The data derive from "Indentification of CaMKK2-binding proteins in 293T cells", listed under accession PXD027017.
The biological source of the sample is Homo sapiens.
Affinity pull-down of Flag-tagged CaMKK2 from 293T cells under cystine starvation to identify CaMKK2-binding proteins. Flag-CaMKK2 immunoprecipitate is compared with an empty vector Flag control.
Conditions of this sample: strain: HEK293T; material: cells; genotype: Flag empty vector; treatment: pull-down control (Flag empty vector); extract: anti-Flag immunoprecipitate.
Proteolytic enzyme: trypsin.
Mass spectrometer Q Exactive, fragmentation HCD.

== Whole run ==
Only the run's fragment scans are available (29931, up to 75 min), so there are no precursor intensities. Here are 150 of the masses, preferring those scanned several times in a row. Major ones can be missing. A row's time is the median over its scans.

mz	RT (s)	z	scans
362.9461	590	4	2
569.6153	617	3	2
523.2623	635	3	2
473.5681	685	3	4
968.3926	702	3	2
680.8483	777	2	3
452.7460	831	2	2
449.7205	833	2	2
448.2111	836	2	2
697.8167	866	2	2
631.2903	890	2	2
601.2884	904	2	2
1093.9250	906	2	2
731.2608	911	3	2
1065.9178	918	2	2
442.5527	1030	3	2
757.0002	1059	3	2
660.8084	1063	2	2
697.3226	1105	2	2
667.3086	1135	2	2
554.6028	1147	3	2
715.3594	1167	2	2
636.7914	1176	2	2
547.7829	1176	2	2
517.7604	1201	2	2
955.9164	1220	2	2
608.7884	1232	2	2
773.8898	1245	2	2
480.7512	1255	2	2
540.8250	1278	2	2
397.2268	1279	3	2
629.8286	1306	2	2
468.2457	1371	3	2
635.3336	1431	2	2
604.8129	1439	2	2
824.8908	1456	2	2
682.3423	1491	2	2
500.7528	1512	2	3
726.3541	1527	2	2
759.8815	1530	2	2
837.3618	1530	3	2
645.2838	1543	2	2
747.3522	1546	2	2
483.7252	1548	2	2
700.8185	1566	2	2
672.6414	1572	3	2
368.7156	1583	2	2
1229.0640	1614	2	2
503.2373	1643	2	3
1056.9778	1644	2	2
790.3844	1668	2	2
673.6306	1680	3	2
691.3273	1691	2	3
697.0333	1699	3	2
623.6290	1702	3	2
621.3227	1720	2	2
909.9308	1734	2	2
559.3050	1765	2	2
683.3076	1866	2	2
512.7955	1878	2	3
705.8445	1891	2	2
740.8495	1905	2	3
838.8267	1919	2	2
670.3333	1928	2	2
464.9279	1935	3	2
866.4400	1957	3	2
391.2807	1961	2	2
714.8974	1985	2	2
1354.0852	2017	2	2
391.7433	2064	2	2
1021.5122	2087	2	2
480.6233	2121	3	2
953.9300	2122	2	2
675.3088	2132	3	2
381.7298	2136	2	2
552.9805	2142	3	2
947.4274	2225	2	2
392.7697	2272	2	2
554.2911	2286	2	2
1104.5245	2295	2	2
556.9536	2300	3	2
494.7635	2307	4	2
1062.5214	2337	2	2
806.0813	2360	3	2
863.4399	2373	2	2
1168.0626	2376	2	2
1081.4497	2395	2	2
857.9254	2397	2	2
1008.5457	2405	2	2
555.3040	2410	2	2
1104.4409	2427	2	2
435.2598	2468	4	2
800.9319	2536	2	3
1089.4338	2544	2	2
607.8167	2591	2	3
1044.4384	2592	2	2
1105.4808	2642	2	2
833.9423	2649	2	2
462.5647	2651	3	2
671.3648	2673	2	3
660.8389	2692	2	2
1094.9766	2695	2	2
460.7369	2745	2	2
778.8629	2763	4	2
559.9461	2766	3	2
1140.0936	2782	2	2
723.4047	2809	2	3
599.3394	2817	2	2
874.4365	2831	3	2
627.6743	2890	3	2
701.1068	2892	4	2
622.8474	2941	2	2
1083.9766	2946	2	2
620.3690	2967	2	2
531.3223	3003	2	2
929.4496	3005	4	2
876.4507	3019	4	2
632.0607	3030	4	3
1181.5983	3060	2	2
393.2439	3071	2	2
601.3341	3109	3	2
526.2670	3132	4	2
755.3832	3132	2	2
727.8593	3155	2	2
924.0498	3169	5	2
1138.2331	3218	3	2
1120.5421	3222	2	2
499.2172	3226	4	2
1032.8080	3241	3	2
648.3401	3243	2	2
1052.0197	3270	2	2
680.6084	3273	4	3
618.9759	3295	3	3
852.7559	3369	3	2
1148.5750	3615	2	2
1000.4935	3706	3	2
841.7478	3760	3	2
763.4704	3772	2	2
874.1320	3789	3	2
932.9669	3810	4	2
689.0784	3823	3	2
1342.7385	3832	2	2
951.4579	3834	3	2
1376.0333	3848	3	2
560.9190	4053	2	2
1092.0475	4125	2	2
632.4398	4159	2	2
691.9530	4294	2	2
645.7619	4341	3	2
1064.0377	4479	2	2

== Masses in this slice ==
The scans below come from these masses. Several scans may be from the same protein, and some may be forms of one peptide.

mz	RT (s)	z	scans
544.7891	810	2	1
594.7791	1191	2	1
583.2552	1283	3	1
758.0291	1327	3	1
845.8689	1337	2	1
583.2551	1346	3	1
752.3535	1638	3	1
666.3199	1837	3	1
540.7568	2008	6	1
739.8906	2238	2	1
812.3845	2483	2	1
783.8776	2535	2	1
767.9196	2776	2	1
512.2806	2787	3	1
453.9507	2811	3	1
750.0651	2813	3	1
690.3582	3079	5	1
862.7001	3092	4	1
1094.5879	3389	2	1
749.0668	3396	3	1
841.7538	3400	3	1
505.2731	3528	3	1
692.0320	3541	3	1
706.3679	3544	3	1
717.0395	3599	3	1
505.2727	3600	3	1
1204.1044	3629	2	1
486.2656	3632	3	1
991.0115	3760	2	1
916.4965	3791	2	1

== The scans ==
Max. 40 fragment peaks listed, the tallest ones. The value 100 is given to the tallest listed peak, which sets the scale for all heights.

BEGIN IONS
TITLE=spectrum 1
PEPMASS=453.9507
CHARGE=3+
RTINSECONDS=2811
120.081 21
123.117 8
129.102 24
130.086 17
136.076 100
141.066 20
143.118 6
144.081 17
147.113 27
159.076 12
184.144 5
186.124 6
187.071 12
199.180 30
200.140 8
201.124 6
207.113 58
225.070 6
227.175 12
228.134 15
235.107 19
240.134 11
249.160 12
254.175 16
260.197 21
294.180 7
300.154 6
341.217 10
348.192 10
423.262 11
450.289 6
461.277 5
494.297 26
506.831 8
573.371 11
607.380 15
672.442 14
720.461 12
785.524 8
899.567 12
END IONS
Proposed peptide: AYILNLVK(cam)QIK
Est. probability: 0.75
Ion assignments: 136.076: imm. Y | 207.113: a2 | 199.180: int. IL-CO | 147.113: y1 | 129.102: y1-H2O | 260.197: y2 | 235.107: b2 | 130.086: y1-NH3 | 228.134: int. LN | 672.442: y5 | 899.567: y7 | 227.175: int. IL | 573.371: y4 | 348.192: b3 | 341.217: int. ILN | 506.831: y8 2+ | 785.524: y6 | 200.140: int. LN-CO | 450.289: y7 2+ | 461.277: b4

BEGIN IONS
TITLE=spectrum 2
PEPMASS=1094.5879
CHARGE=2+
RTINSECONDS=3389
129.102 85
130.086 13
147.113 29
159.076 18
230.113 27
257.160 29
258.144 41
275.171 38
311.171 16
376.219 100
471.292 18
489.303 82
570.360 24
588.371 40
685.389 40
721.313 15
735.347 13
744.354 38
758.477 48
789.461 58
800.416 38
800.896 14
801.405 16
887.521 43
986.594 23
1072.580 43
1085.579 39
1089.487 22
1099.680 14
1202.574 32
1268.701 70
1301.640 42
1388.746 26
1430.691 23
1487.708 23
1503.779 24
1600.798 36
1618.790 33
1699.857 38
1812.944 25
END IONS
Proposed peptide: KLGGTIDDC(cam)ELVEGLVLTQK
Est. probability: 0.90
Ion assignments: 376.219: y3 | 129.102: y1-H2O | 489.303: y4 | 758.477: y7 | 887.521: y8 | 1301.640: b12 | 258.144: y2-NH3 | 685.389: b7 | 588.371: y5 | 1085.579: precursor-H2O 2+ | 1699.857: b16 | 744.354: b14 2+ | 800.416: b8 | 275.171: y2 | 1600.798: b15 | 1618.790: y14 | 1202.574: b11 | 257.160: y2-H2O | 147.113: y1 | 230.113: int. TQ | 1388.746: y12 | 1812.944: b17 | 1503.779: y13 | 570.360: b6 | 986.594: y9 | 1430.691: b13 | 1487.708: b14 | 1089.487: b10 | 471.292: y4-H2O | 159.076: int. GT | 800.896: b15 2+ | 1099.680: y10 | 130.086: y1-NH3 | 735.347: b14-H2O 2+

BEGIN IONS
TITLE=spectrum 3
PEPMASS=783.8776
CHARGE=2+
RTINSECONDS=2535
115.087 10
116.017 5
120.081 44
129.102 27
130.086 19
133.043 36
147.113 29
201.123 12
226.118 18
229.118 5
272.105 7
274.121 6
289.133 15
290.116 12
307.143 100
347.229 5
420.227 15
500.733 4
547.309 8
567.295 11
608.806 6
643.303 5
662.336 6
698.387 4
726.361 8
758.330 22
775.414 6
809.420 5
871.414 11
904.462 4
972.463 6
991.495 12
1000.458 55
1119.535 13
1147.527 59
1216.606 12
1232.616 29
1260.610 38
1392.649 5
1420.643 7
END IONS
Proposed peptide: DIEREDIEFIC(cam)K
Est. probability: 0.99
Ion assignments: 307.143: y2 | 1147.527: b9 | 1000.458: b8 | 120.081: imm. F | 1260.610: b10 | 133.043: imm. C(cam) | 1232.616: a10 | 147.113: y1 | 129.102: y1-H2O | 758.330: b6 | 130.086: y1-NH3 | 289.133: y2-H2O | 420.227: y3 | 1119.535: a9 | 290.116: y2-NH3 | 201.123: a2 | 567.295: y4 | 871.414: b7 | 726.361: y11 2+ | 1420.643: b11 | 274.121: int. IC(cam) | 972.463: a8 | 1392.649: a11 | 229.118: b2 | 809.420: y6 | 643.303: b5 | 500.733: b8 2+
Probable co-eluting peptide: DKGGINLTATC(cam)PQSELDAETVK, 3+, precursor 783.05. Ions: 347.229: y3 | 547.309: y5 | 662.336: y6 | 698.387: b7 | 775.414: y7 | 904.462: y8 | 991.495: y9 | 1216.606: y11

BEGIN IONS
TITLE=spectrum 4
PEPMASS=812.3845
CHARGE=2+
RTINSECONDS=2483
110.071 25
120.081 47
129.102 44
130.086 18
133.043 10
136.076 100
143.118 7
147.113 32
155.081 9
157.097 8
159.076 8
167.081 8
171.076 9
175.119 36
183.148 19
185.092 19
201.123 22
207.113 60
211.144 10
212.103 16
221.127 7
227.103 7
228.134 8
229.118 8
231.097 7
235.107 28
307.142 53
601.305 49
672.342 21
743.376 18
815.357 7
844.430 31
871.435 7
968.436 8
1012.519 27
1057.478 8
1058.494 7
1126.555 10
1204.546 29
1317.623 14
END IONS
Proposed peptide: DIERED(cam)IEFIC(cam)K
Est. probability: 0.30
Competing matches: DIERE(cam)DIEFIC(cam)K (0.20); DIE(cam)REDIEFIC(cam)K (0.20)
Ion assignments under the best match: 307.142: y2 | 120.081: imm. F | 129.102: y1-H2O | 147.113: y1 | 1204.546: b9 | 201.123: a2 | 130.086: y1-NH3 | 1317.623: b10 | 133.043: imm. C(cam) | 229.118: b2 | 1057.478: b8 | 815.357: b6

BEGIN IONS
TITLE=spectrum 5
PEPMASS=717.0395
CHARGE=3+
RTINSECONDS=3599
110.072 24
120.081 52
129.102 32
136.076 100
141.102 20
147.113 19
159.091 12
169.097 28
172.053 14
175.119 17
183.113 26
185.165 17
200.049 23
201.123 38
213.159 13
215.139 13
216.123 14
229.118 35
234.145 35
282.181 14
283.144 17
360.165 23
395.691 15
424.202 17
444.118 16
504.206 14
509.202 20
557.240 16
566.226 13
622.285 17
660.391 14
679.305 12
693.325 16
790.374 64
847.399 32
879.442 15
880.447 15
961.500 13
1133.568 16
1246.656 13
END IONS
Proposed peptide: LDYFLLSH(cam)SLLPALC(cam)DSK
Est. probability: 0.65
Ion assignments: 136.076: imm. Y | 790.374: y7 | 120.081: imm. F | 201.123: a2 | 229.118: b2 | 234.145: y2 | 129.102: y1-H2O | 169.097: int. PA | 110.072: imm. H | 509.202: y4 | 141.102: int. PA-CO | 147.113: y1 | 622.285: y5 | 693.325: y6 | 557.240: int. PALC(cam)D | 1133.568: b9 | 395.691: y7 2+ | 282.181: int. LPA | 1246.656: b10

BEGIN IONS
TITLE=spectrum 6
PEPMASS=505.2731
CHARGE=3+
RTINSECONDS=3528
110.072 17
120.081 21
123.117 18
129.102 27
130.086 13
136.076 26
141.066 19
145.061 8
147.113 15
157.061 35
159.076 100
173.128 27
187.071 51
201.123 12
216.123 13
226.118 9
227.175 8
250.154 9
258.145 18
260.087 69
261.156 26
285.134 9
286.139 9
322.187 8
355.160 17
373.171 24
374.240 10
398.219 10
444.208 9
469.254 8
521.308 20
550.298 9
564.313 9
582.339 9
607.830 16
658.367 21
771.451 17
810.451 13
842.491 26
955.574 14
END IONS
Proposed peptide: no peptide assigned

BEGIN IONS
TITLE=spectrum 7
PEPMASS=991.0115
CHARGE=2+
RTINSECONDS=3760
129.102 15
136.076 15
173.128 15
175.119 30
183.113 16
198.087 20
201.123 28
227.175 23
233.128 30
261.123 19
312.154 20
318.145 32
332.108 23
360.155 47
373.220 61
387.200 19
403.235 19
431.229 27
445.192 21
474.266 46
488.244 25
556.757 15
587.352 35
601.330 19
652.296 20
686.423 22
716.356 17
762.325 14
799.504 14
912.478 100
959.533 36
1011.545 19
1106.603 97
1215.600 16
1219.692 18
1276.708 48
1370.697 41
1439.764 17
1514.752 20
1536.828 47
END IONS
Proposed peptide: LSEDPYGIFC(cam)LVLTPTR
Est. probability: 0.99
Ion assignments: 1106.603: y9 | 373.220: y3 | 1276.708: y11 | 1536.828: y13 | 474.266: y4 | 959.533: y8 | 587.352: y5 | 318.145: int. PYG | 175.119: y1 | 233.128: int. PY-CO | 201.123: b2 | 431.229: int. PYGI | 332.108: int. SED | 686.423: y6 | 445.192: b4 | 312.154: b3-H2O | 261.123: int. PY | 1219.692: y10 | 1439.764: y12 | 183.113: b2-H2O | 173.128: a2 | 136.076: imm. Y | 799.504: y7 | 762.325: b7

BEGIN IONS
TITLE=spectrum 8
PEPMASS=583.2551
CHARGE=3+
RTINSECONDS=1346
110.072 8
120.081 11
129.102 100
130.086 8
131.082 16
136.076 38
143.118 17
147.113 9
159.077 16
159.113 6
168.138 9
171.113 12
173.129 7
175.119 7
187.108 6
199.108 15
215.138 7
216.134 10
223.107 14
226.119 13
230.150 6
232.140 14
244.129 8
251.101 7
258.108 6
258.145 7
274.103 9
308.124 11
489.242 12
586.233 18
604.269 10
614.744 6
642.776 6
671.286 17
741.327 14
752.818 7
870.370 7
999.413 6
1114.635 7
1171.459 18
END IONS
Proposed peptide: (cam)-VSYGIGDEEHDQEGR
Est. probability: 0.75
Ion assignments: 129.102: a1 | 136.076: imm. Y | 586.233: y10 2+ | 1171.459: y10 | 143.118: int. GI-CO | 671.286: y12 2+ | 741.327: y6 | 223.107: int. SY-CO | 232.140: y2 | 226.119: b2-H2O | 171.113: int. GI | 489.242: y4 | 308.124: int. SYG | 604.269: y5 | 216.134: a2 | 244.129: b2 | 110.072: imm. H | 251.101: int. SY | 870.370: y7 | 752.818: y13 2+ | 175.119: y1 | 642.776: y11 2+ | 258.108: int. QE | 999.413: y8

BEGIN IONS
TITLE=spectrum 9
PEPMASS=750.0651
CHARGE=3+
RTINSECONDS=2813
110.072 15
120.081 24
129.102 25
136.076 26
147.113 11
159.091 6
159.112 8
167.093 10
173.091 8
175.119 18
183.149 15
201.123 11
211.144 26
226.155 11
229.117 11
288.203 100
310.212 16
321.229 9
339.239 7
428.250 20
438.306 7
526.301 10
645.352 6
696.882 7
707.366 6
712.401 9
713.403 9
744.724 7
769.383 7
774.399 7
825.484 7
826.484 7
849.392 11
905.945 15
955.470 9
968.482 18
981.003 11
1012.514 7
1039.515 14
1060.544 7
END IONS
Proposed peptide: KPLVLC(cam)GDLNVAH(cam)EEIDLR
Est. probability: 0.75
Ion assignments: 288.203: y2 | 211.144: b4-NH3 2+ | 968.482: y7 | 175.119: y1 | 310.212: int. PLV | 110.072: imm. H | 905.945: y15 2+ | 1039.515: y8 | 201.123: int. DL-CO | 226.155: b2 | 849.392: y14 2+ | 229.117: int. DL | 321.229: b3-H2O | 955.470: y16 2+ | 774.399: y6 | 438.306: b4 | 339.239: b3 | 1060.544: y18 2+ | 769.383: y13 2+ | 645.352: y5 | 707.366: y18 3+

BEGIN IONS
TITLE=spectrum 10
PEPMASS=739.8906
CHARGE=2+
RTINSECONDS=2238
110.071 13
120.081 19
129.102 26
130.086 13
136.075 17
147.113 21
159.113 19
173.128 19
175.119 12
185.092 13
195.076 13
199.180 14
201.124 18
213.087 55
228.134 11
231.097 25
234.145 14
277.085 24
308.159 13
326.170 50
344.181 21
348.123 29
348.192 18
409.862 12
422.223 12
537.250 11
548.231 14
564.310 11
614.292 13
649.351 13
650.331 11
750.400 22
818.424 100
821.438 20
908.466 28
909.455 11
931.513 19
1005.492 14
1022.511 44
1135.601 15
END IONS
Proposed peptide: ETLLNSATTSLNSK
Est. probability: 0.99
Ion assignments: 213.087: b2-H2O | 326.170: b3-H2O | 1022.511: y10 | 908.466: y9 | 129.102: y1-H2O | 231.097: b2 | 750.400: y7 | 344.181: b3 | 147.113: y1 | 821.438: y8 | 173.128: int. SL-CO | 201.124: int. SL | 348.192: y3 | 1135.601: y11 | 1005.492: y10-NH3 | 234.145: y2 | 130.086: y1-NH3 | 649.351: y6 | 228.134: int. LN

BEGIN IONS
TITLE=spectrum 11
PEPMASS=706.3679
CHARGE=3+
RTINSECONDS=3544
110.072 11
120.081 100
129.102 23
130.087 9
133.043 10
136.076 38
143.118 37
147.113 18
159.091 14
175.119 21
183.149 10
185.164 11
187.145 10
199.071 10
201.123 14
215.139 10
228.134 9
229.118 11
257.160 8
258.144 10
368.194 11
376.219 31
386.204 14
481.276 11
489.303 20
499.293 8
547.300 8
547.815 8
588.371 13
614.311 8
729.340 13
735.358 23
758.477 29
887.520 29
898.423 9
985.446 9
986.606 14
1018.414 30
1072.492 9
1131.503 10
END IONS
Against scan 2, this peptide measures about 71.08 Da lighter. Shared peaks include that scan's y1, y3, y4, y5, y7 and y8. Moved by the same mass: scan 2's b6 to 499.293 (b5 here), b7 to 614.311 (b6 here), b8 to 729.340 (b7 here), b10 to 1018.414 (b9 here), b11 to 1131.503 (b10 here).
Proposed peptide: (cam)-LGGTIDDC(cam)ELVEGLVLTQK
Est. probability: 0.70
Ion assignments: 143.118: a1 | 376.219: y3 | 1018.414: b9 | 887.520: y8 | 758.477: y7 | 129.102: y1-H2O | 489.303: y4 | 147.113: y1 | 201.123: int. ID-CO | 386.204: b4 | 729.340: b7 | 588.371: y5 | 229.118: int. ID | 368.194: b4-H2O | 481.276: b5-H2O | 133.043: imm. C(cam) | 187.145: int. TI-CO | 258.144: y2-NH3 | 1131.503: b10 | 215.139: int. TI | 130.087: y1-NH3 | 228.134: b2 | 614.311: b6 | 257.160: a3 | 499.293: b5

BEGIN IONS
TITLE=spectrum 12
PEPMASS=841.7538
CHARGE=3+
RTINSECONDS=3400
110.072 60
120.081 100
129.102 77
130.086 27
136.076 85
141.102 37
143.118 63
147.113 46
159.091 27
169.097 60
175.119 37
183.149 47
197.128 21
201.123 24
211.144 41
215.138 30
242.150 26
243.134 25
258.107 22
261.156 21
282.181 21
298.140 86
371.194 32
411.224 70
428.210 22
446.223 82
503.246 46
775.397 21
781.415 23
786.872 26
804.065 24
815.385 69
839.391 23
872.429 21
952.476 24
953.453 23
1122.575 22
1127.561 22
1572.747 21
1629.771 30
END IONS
Proposed peptide: LPAELQELPGLSH(cam)QYWSAPSDK
Est. probability: 0.25
Competing matches: LPAELQELPGLSHQYWSAPSD(cam)K (0.05)
Ion assignments under the best match: 298.140: int. PAE | 136.076: imm. Y | 446.223: y4 | 129.102: y1-H2O | 411.224: b4 | 815.385: y14 2+ | 169.097: int. PA | 110.072: imm. H | 183.149: a2 | 147.113: y1 | 211.144: b2 | 141.102: int. PA-CO | 371.194: int. ELQ | 1629.771: y14 | 215.138: int. EL-CO | 130.086: y1-NH3 | 159.091: imm. W | 242.150: int. LQ | 243.134: int. EL | 201.123: int. LS | 804.065: y21 3+ | 781.415: b7 | 428.210: y4-H2O | 258.107: int. QE | 282.181: b3

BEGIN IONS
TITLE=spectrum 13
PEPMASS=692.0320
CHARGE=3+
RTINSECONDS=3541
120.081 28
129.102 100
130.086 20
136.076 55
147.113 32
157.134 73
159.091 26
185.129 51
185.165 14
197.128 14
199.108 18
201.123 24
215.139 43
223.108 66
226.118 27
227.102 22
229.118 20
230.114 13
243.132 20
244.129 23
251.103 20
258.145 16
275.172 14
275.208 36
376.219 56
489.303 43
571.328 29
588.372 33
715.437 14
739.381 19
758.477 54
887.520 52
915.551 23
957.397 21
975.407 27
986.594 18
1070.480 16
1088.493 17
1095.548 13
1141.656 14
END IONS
Proposed peptide: LGGTIDDC(cam)E(me)LVEGLVLTQK
Est. probability: 0.35
Competing matches: LGGTID(me)DC(cam)ELVEGLVLTQK (0.20); LGGTIDD(me)C(cam)ELVEGLVLTQK (0.20)
Ion assignments under the best match: 129.102: y1-H2O | 376.219: y3 | 758.477: y7 | 887.520: y8 | 489.303: y4 | 588.372: y5 | 147.113: y1 | 975.407: b9 | 957.397: b9-H2O | 130.086: y1-NH3 | 986.594: y9 | 1088.493: b10 | 258.145: y2-NH3 | 1070.480: b10-H2O | 275.172: y2

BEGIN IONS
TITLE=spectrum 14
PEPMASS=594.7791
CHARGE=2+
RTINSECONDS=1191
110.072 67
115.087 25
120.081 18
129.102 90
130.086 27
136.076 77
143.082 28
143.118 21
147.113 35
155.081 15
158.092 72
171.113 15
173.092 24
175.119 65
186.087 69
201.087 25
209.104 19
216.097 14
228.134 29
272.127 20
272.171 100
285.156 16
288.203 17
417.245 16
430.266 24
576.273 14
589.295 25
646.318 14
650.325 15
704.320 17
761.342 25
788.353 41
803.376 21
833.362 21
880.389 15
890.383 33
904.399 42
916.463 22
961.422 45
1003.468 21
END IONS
Proposed peptide: (cam)-GAVAEDGDELR
Est. probability: 0.75
Ion assignments: 158.092: a2 | 186.087: b2 | 175.119: y1 | 904.399: y8 | 589.295: y5 | 833.362: y7 | 1003.468: y9 | 288.203: y2 | 704.320: y6 | 285.156: b3 | 417.245: y3

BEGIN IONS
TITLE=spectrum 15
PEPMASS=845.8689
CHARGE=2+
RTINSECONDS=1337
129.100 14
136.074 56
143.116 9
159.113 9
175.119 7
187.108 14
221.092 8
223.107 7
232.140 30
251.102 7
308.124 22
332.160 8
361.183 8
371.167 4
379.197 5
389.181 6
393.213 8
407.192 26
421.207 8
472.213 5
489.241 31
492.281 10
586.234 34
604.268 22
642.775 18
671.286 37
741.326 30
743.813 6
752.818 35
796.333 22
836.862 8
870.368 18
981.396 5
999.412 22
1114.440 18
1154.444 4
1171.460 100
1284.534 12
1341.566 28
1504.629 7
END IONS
Proposed peptide: VSYGIGDEEHDQEGR
Est. probability: 0.99
Ion assignments: 1171.460: y10 | 136.074: imm. Y | 671.286: y12 2+ | 752.818: y13 2+ | 586.234: y10 2+ | 489.241: y4 | 232.140: y2 | 741.326: y6 | 1341.566: y12 | 407.192: b4 | 308.124: int. SYG | 999.412: y8 | 604.268: y5 | 796.333: y14 2+ | 1114.440: y9 | 642.775: y11 2+ | 870.368: y7 | 187.108: b2 | 1284.534: y11 | 159.113: a2 | 361.183: y3 | 332.160: b3-H2O | 836.862: precursor-H2O 2+ | 221.092: int. YG | 421.207: int. SYGI | 223.107: int. SY-CO | 251.102: int. SY | 1504.629: y13 | 175.119: y1 | 389.181: b4-H2O | 743.813: y13-H2O 2+ | 981.396: y8-H2O | 472.213: y4-NH3 | 379.197: a4 | 1154.444: y10-NH3

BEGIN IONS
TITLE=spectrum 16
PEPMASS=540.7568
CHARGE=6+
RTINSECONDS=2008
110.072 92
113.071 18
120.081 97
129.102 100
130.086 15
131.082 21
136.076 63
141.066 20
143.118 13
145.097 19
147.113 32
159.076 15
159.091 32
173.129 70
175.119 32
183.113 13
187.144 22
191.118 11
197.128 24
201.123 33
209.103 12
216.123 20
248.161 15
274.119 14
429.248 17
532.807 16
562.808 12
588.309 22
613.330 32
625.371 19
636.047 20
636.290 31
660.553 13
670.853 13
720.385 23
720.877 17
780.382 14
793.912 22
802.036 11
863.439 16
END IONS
Proposed peptide: GTQSLNPHNDYC(cam)QHFVDTGHRPQNFIR as its M+1 isotope
Est. probability: 0.80
Ion assignments: 120.081: imm. F | 110.072: imm. H | 173.129: int. SL-CO | 136.076: imm. Y | 201.123: int. SL | 175.119: y1 | 613.330: y10 2+ | 720.385: y12 2+ | 793.912: y13 2+ | 131.082: a2 | 141.066: b2-H2O | 159.076: b2 | 183.113: int. SL-H2O | 670.853: y11 2+ | 562.808: y9 2+ | 802.036: y19 3+

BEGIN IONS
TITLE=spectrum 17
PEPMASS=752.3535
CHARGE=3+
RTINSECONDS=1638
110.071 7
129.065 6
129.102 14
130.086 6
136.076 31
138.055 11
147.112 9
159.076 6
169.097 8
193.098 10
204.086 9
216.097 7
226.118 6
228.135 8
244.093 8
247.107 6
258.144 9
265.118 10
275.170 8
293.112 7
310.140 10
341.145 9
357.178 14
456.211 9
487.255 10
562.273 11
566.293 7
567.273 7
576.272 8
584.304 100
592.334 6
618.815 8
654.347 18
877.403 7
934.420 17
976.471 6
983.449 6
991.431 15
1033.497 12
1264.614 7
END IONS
Proposed peptide: KN(-nh3)DKEAAGEGPALYEDPPDQK
Est. probability: 0.35
Ion assignments: 584.304: y5 | 136.076: imm. Y | 991.431: y8 | 129.102: y1-H2O | 310.140: int. DPP | 265.118: int. YE-CO | 487.255: y4 | 258.144: y2-NH3 | 147.112: y1 | 341.145: b3 | 244.093: int. DQ | 576.272: b12 2+ | 169.097: int. PA | 275.170: y2 | 566.293: y5-H2O | 1264.614: b13 | 567.273: y5-NH3 | 293.112: int. YE | 216.097: int. DQ-CO | 226.118: b2 | 983.449: b10 | 129.065: int. AG | 130.086: y1-NH3

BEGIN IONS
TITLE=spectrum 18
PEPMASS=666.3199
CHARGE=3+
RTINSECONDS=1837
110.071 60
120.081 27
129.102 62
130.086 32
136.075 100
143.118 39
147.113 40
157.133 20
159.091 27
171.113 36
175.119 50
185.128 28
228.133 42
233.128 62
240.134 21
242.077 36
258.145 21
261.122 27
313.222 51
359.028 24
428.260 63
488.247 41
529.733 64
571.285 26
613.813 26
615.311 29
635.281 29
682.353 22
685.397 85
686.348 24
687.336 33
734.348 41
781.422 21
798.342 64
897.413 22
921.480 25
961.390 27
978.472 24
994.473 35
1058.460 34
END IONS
Proposed peptide: TTAAHSLVGTPYYM(ox)SPER
Est. probability: 0.90
Ion assignments: 136.075: imm. Y | 798.342: y6 | 529.733: y8 2+ | 110.071: imm. H | 175.119: y1 | 734.348: y6-CH4SO | 488.247: y4 | 1058.460: y8 | 635.281: y5 | 571.285: y5-CH4SO | 921.480: b10-H2O | 682.353: b7 | 897.413: y7-CH4SO | 240.134: int. VGT-H2O | 781.422: b8 | 258.145: int. VGT

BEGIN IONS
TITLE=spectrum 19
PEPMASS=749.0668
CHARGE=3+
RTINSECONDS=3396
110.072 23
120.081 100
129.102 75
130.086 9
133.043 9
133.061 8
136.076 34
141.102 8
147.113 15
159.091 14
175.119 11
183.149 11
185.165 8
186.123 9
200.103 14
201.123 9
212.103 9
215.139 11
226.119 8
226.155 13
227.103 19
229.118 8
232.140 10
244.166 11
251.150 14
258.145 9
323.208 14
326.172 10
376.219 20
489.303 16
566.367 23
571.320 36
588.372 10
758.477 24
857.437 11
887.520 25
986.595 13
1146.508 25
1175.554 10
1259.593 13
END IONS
Proposed peptide: (cam)-KLGGTIDDC(cam)ELVEGLVLTQK
Est. probability: 0.25
Competing matches: KLGGTID(cam)DC(cam)ELVEGLVLTQK (0.20); KLGGTIDD(cam)C(cam)ELVEGLVLTQK (0.20); K(cam)LGGTIDDC(cam)ELVEGLVLTQK (0.15)
Ion assignments under the best match: 129.102: y1-H2O | 1146.508: b10 | 887.520: y8 | 758.477: y7 | 376.219: y3 | 489.303: y4 | 147.113: y1 | 986.595: y9 | 1259.593: b11 | 857.437: b8 | 588.372: y5 | 133.043: imm. C(cam) | 186.123: b1 | 130.086: y1-NH3 | 258.145: y2-NH3 | 141.102: b2-H2O 2+

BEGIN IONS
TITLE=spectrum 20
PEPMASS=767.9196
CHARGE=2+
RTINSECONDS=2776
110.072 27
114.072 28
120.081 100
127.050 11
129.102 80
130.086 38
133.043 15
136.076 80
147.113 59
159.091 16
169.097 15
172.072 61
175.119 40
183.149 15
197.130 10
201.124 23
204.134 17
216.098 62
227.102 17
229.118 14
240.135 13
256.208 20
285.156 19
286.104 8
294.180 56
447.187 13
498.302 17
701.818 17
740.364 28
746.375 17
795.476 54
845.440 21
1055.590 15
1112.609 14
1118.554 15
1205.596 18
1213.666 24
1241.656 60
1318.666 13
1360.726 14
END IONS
Proposed peptide: DILRPTVPYGEFK
Est. probability: 0.99
Ion assignments: 120.081: imm. F | 136.076: imm. Y | 129.102: y1-H2O | 1241.656: b11 | 147.113: y1 | 294.180: y2 | 795.476: b7 | 130.086: y1-NH3 | 740.364: y6 | 1213.666: a11 | 201.124: a2 | 498.302: b4 | 1055.590: b9 | 229.118: b2 | 1112.609: b10 | 447.187: int. PYGE | 197.130: int. VP

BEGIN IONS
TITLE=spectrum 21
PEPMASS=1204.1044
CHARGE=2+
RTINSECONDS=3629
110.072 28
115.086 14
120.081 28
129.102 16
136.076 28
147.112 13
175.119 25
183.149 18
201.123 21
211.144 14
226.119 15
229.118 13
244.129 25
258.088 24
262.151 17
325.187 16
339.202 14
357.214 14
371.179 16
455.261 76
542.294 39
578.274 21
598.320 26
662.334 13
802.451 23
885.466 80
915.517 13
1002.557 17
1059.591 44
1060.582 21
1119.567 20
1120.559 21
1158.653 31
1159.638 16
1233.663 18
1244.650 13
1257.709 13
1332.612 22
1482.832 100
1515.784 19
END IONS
Proposed peptide: ISGEC(cam)GSSFPQVVGSLFLSPGGPK
Est. probability: 0.90
Ion assignments: 1482.832: y15 | 455.261: y5 | 1059.591: y11 | 542.294: y6 | 1158.653: y12 | 120.081: imm. F | 244.129: int. VGS | 802.451: y8 | 201.123: b2 | 1002.557: y10 | 325.187: int. PQV | 129.102: y1-H2O | 226.119: int. PQ | 357.214: int. VGSL | 1257.709: y13 | 915.517: y9 | 147.112: y1

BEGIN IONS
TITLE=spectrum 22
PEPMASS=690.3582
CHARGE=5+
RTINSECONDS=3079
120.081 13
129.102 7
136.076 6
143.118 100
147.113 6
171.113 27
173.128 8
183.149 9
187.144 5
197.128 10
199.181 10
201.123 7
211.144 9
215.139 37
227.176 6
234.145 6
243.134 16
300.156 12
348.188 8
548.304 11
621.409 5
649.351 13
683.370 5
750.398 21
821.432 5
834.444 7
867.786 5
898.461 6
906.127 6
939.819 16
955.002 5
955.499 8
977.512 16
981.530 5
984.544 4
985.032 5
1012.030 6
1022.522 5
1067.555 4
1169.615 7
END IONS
Proposed peptide: GIEILTD(cam)MSRPVELSDRETLLNSATTSLNSK
Est. probability: 0.10
Competing matches: GIEILTDMSRPVELSD(cam)RETLLNSATTSLNSK (0.10); GIEILTDMSRPVELSDRE(cam)TLLNSATTSLNSK (0.05); GIEILTDMSRPVE(cam)LSDRETLLNSATTSLNSK (0.05)
Ion assignments under the best match: 143.118: a2 | 215.139: int. LT | 171.113: b2 | 750.398: y7 | 243.134: int. IE | 649.351: y6 | 300.156: b3 | 548.304: y5 | 199.181: int. IL-CO | 197.128: int. PV | 173.128: int. LS-CO | 348.188: y3 | 129.102: y1-H2O | 201.123: int. LS | 234.145: y2 | 147.113: y1 | 227.176: int. IL | 187.144: int. LT-CO | 821.432: y8

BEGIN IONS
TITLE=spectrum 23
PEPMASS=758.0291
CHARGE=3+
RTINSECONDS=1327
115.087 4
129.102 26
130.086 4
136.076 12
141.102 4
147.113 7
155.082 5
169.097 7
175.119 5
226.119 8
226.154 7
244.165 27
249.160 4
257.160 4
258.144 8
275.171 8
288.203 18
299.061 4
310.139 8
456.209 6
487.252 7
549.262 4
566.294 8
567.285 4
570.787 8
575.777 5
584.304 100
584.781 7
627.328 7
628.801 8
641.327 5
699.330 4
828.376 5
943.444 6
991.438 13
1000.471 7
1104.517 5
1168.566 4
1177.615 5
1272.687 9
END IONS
Proposed peptide: KNDKEAAGEGPALYEDPPDQK
Est. probability: 0.99
Ion assignments: 584.304: y5 | 129.102: y1-H2O | 991.438: y8 | 136.076: imm. Y | 258.144: y2-NH3 | 310.139: int. DPP | 226.119: b2-NH3 | 566.294: y5-H2O | 275.171: y2 | 1000.471: b10 | 584.781: b12 2+ | 487.252: y4 | 169.097: int. PA | 147.113: y1 | 943.444: b9 | 828.376: y7 | 575.777: b12-H2O 2+ | 155.082: int. GP | 1104.517: y9 | 641.327: b13 2+ | 1168.566: b12 | 549.262: b11 2+ | 567.285: y5-NH3 | 257.160: y2-H2O | 699.330: y6 | 130.086: y1-NH3 | 141.102: int. PA-CO

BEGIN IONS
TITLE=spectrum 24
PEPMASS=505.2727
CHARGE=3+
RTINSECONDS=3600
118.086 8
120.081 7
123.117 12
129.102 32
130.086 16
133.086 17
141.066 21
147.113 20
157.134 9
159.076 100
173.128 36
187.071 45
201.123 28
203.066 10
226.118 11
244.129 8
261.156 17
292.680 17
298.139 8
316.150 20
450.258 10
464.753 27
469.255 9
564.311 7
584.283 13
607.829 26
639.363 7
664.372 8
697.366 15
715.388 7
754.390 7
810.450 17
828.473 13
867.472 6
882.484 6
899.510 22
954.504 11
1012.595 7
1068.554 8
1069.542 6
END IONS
Proposed peptide: DALSDLALH(cam)FLNK
Est. probability: 0.70
Ion assignments: 159.076: a2 | 187.071: b2 | 173.128: int. LS-CO | 129.102: y1-H2O | 201.123: int. LS | 607.829: y10 2+ | 899.510: y7 | 316.150: int. LSD | 147.113: y1 | 261.156: y2 | 130.086: y1-NH3 | 828.473: y6 | 450.258: y7 2+ | 203.066: int. SD | 664.372: y11 2+ | 244.129: y2-NH3 | 298.139: int. LSD-H2O | 120.081: imm. F | 715.388: y5 | 564.311: y9 2+ | 1012.595: y8 | 882.484: y7-NH3

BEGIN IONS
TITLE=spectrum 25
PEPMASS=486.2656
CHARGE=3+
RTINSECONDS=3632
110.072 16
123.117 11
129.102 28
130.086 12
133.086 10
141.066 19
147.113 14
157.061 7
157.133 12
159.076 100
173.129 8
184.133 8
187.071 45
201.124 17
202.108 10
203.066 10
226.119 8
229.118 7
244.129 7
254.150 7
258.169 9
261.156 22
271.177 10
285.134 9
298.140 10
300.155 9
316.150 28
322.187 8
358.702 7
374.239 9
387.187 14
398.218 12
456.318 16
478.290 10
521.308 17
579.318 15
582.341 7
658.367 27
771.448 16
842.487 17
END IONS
Proposed peptide: DALSDLALHFLNK
Est. probability: 0.99
Ion assignments: 159.076: a2 | 187.071: b2 | 316.150: int. LSD | 129.102: y1-H2O | 658.367: y5 | 261.156: y2 | 201.124: int. LS | 521.308: y4 | 842.487: y7 | 771.448: y6 | 110.072: imm. H | 579.318: y10 2+ | 387.187: b4 | 147.113: y1 | 398.218: int. LHF | 130.086: y1-NH3 | 298.140: int. LSD-H2O | 478.290: y8 2+ | 203.066: int. SD | 285.134: int. HF | 374.239: y3 | 300.155: b3 | 173.129: int. LS-CO | 322.187: int. ALH | 244.129: y2-NH3 | 229.118: int. DL

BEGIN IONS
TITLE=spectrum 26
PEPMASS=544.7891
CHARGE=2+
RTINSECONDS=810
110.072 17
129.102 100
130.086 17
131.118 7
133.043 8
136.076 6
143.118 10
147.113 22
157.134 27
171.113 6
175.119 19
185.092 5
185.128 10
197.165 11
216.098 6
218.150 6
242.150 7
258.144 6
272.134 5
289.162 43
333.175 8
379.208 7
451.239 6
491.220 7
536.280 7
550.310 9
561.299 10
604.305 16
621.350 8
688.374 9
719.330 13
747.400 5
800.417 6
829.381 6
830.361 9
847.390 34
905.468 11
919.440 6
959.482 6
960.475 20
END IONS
Proposed peptide: KIQDLSDNR
Est. probability: 0.99
Ion assignments: 289.162: y2 | 847.390: y7 | 960.475: y8 | 175.119: y1 | 604.305: y5 | 719.330: y6 | 830.361: y7-NH3 | 536.280: precursor-NH3 2+ | 491.220: y4 | 829.381: y7-H2O | 800.417: b7 | 272.134: y2-NH3

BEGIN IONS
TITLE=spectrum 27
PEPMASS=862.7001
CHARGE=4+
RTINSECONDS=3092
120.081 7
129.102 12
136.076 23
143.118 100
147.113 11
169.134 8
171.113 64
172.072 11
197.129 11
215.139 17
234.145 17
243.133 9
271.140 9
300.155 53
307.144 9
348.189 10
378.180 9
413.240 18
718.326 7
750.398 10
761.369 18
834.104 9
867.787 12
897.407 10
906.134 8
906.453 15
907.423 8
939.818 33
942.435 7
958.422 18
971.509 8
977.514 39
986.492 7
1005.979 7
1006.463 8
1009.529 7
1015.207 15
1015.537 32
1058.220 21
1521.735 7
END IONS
Proposed peptide: unknown

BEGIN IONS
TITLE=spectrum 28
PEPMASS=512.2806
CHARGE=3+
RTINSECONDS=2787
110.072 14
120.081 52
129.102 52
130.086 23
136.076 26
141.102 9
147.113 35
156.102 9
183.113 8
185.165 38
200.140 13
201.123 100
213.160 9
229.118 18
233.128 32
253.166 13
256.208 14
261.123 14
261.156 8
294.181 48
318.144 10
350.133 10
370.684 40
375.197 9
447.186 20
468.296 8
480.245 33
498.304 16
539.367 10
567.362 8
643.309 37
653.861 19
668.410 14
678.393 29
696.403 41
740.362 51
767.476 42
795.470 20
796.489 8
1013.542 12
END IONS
The same neutral mass as scan 20, at another charge and at about the same time. Shared peaks include scan 20's b2, b4, b7, y1, y2 and y6.
Proposed peptide: DILRPTVPYGEFK
Est. probability: 0.99
Ion assignments: 201.123: a2 | 120.081: imm. F | 129.102: y1-H2O | 740.362: y6 | 294.181: y2 | 767.476: a7 | 696.403: b6 | 370.684: y6 2+ | 643.309: y5 | 147.113: y1 | 480.245: y4 | 233.128: int. PY-CO | 678.393: b6-H2O | 136.076: imm. Y | 130.086: y1-NH3 | 795.470: b7 | 447.186: int. PYGE | 653.861: y11 2+ | 229.118: b2 | 498.304: b4 | 668.410: a6 | 261.123: int. PY | 318.144: int. PYG | 350.133: int. YGE | 468.296: int. LRPT

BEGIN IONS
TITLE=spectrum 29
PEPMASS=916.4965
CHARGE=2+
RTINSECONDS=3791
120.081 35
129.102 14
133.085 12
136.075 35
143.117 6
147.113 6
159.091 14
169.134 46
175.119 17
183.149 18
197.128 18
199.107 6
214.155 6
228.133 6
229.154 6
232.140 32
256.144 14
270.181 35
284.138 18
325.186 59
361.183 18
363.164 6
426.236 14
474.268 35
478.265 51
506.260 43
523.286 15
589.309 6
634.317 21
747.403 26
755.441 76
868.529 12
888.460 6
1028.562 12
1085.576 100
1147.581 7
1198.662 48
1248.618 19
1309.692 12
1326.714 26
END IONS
Proposed peptide: (pyro)-QPTPVQLGC(cam)IPAILEGR
Est. probability: 0.90
Ion assignments: 1085.576: y10 | 755.441: y7 | 325.186: int. PVQ | 478.265: a5 | 1198.662: y11 | 169.134: int. PV-CO | 506.260: b5 | 474.268: y4 | 232.140: y2 | 747.403: b7 | 1326.714: y12 | 634.317: b6 | 197.128: int. PV | 361.183: y3 | 175.119: y1 | 523.286: int. PTPVQ | 426.236: int. TPVQ | 868.529: y8 | 1309.692: y12-NH3 | 1028.562: y9 | 199.107: int. PT | 228.133: int. VQ

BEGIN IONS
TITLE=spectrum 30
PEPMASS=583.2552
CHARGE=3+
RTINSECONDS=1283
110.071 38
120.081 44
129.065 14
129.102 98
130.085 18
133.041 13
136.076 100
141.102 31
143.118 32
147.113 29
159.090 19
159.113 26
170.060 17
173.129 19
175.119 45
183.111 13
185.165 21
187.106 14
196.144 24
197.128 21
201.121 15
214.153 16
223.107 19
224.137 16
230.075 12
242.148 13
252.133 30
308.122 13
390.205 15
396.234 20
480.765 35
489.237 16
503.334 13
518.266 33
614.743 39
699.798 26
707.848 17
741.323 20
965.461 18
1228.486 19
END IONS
Proposed peptide: VSYGIGD(cam)EEHDQEGR
Est. probability: 0.15
Competing matches: VSYGIGDEE(cam)HDQEGR (0.10); VSYGIGDE(cam)EHDQEGR (0.10)
Ion assignments under the best match: 136.076: imm. Y | 175.119: y1 | 614.743: y10 2+ | 110.071: imm. H | 159.113: a2 | 699.798: y12 2+ | 741.323: y6 | 1228.486: y10 | 489.237: y4 | 187.106: b2 | 308.122: int. SYG

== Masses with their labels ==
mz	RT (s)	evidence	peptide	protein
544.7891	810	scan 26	KIQDLSDNR	NUF2
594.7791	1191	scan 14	(cam)-GAVAEDGDELR (uncertain)	APEX1, if the peptide is right
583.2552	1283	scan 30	VSYGIGD(cam)EEHDQEGR (only a guess)	APEX1, if the peptide is right
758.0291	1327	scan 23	KNDKEAAGEGPALYEDPPDQK	APEX1
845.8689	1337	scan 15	VSYGIGDEEHDQEGR	APEX1
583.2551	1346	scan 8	(cam)-VSYGIGDEEHDQEGR (uncertain)	APEX1, if the peptide is right
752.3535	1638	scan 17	KN(-nh3)DKEAAGEGPALYEDPPDQK (only a guess)	APEX1, if the peptide is right
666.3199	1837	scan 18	TTAAHSLVGTPYYM(ox)SPER	NEK7 (or a close relative)
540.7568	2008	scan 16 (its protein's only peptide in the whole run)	GTQSLNPHNDYC(cam)QHFVDTGHRPQNFIR as its M+1 isotope (uncertain)	METTL14, if the peptide is right (rests on one peptide)
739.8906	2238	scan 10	ETLLNSATTSLNSK	CCT4
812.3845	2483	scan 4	DIERED(cam)IEFIC(cam)K (only a guess)	CCT4, if the peptide is right
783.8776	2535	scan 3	DIEREDIEFIC(cam)K	CCT4
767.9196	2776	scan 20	DILRPTVPYGEFK	MAPK7
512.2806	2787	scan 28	DILRPTVPYGEFK	MAPK7
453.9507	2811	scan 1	AYILNLVK(cam)QIK (uncertain)	CCT4, if the peptide is right
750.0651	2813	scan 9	KPLVLC(cam)GDLNVAH(cam)EEIDLR (uncertain)	APEX1, if the peptide is right
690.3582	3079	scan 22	GIEILTD(cam)MSRPVELSDRETLLNSATTSLNSK (only a guess)	CCT4, if the peptide is right
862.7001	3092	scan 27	unknown	-
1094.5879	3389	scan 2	KLGGTIDDC(cam)ELVEGLVLTQK	CCT4
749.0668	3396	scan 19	(cam)-KLGGTIDDC(cam)ELVEGLVLTQK (only a guess)	CCT4, if the peptide is right
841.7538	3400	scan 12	LPAELQELPGLSH(cam)QYWSAPSDK (only a guess)	APEX1, if the peptide is right
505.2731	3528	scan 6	unknown	-
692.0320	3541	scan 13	LGGTIDDC(cam)E(me)LVEGLVLTQK (only a guess)	CCT4, if the peptide is right
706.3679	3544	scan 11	(cam)-LGGTIDDC(cam)ELVEGLVLTQK (uncertain)	CCT4, if the peptide is right
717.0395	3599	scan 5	LDYFLLSH(cam)SLLPALC(cam)DSK (uncertain)	APEX1, if the peptide is right
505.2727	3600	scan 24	DALSDLALH(cam)FLNK (uncertain)	CCT4, if the peptide is right
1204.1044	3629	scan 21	ISGEC(cam)GSSFPQVVGSLFLSPGGPK	HAUS6
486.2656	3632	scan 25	DALSDLALHFLNK	CCT4
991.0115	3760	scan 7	LSEDPYGIFC(cam)LVLTPTR	DDX49
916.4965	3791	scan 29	(pyro)-QPTPVQLGC(cam)IPAILEGR	DDX49

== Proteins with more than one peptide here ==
- Scans 2, 3, 10 and 25: 4 peptides of T-complex protein 1 subunit delta (CCT4, P50991). These scans cover residues 161-174, 213-232, 307-319 and 327-338 of its 539 residues. Scans 1, 4, 11, 13, 19, 22 and 24 may belong here too.
- Scans 7 and 29: 2 peptides of Probable ATP-dependent RNA helicase DDX49 (DDX49, Q9Y6V7). These scans cover residues 24-40 and 64-80 of its 483 residues.
- Scans 15 and 23: 2 peptides of DNA repair nuclease/redox regulator APEX1 (APEX1, P27695). These scans cover residues 32-52 and 142-156 of its 318 residues. Scans 5, 8, 9, 12, 14, 17 and 30 may belong here too.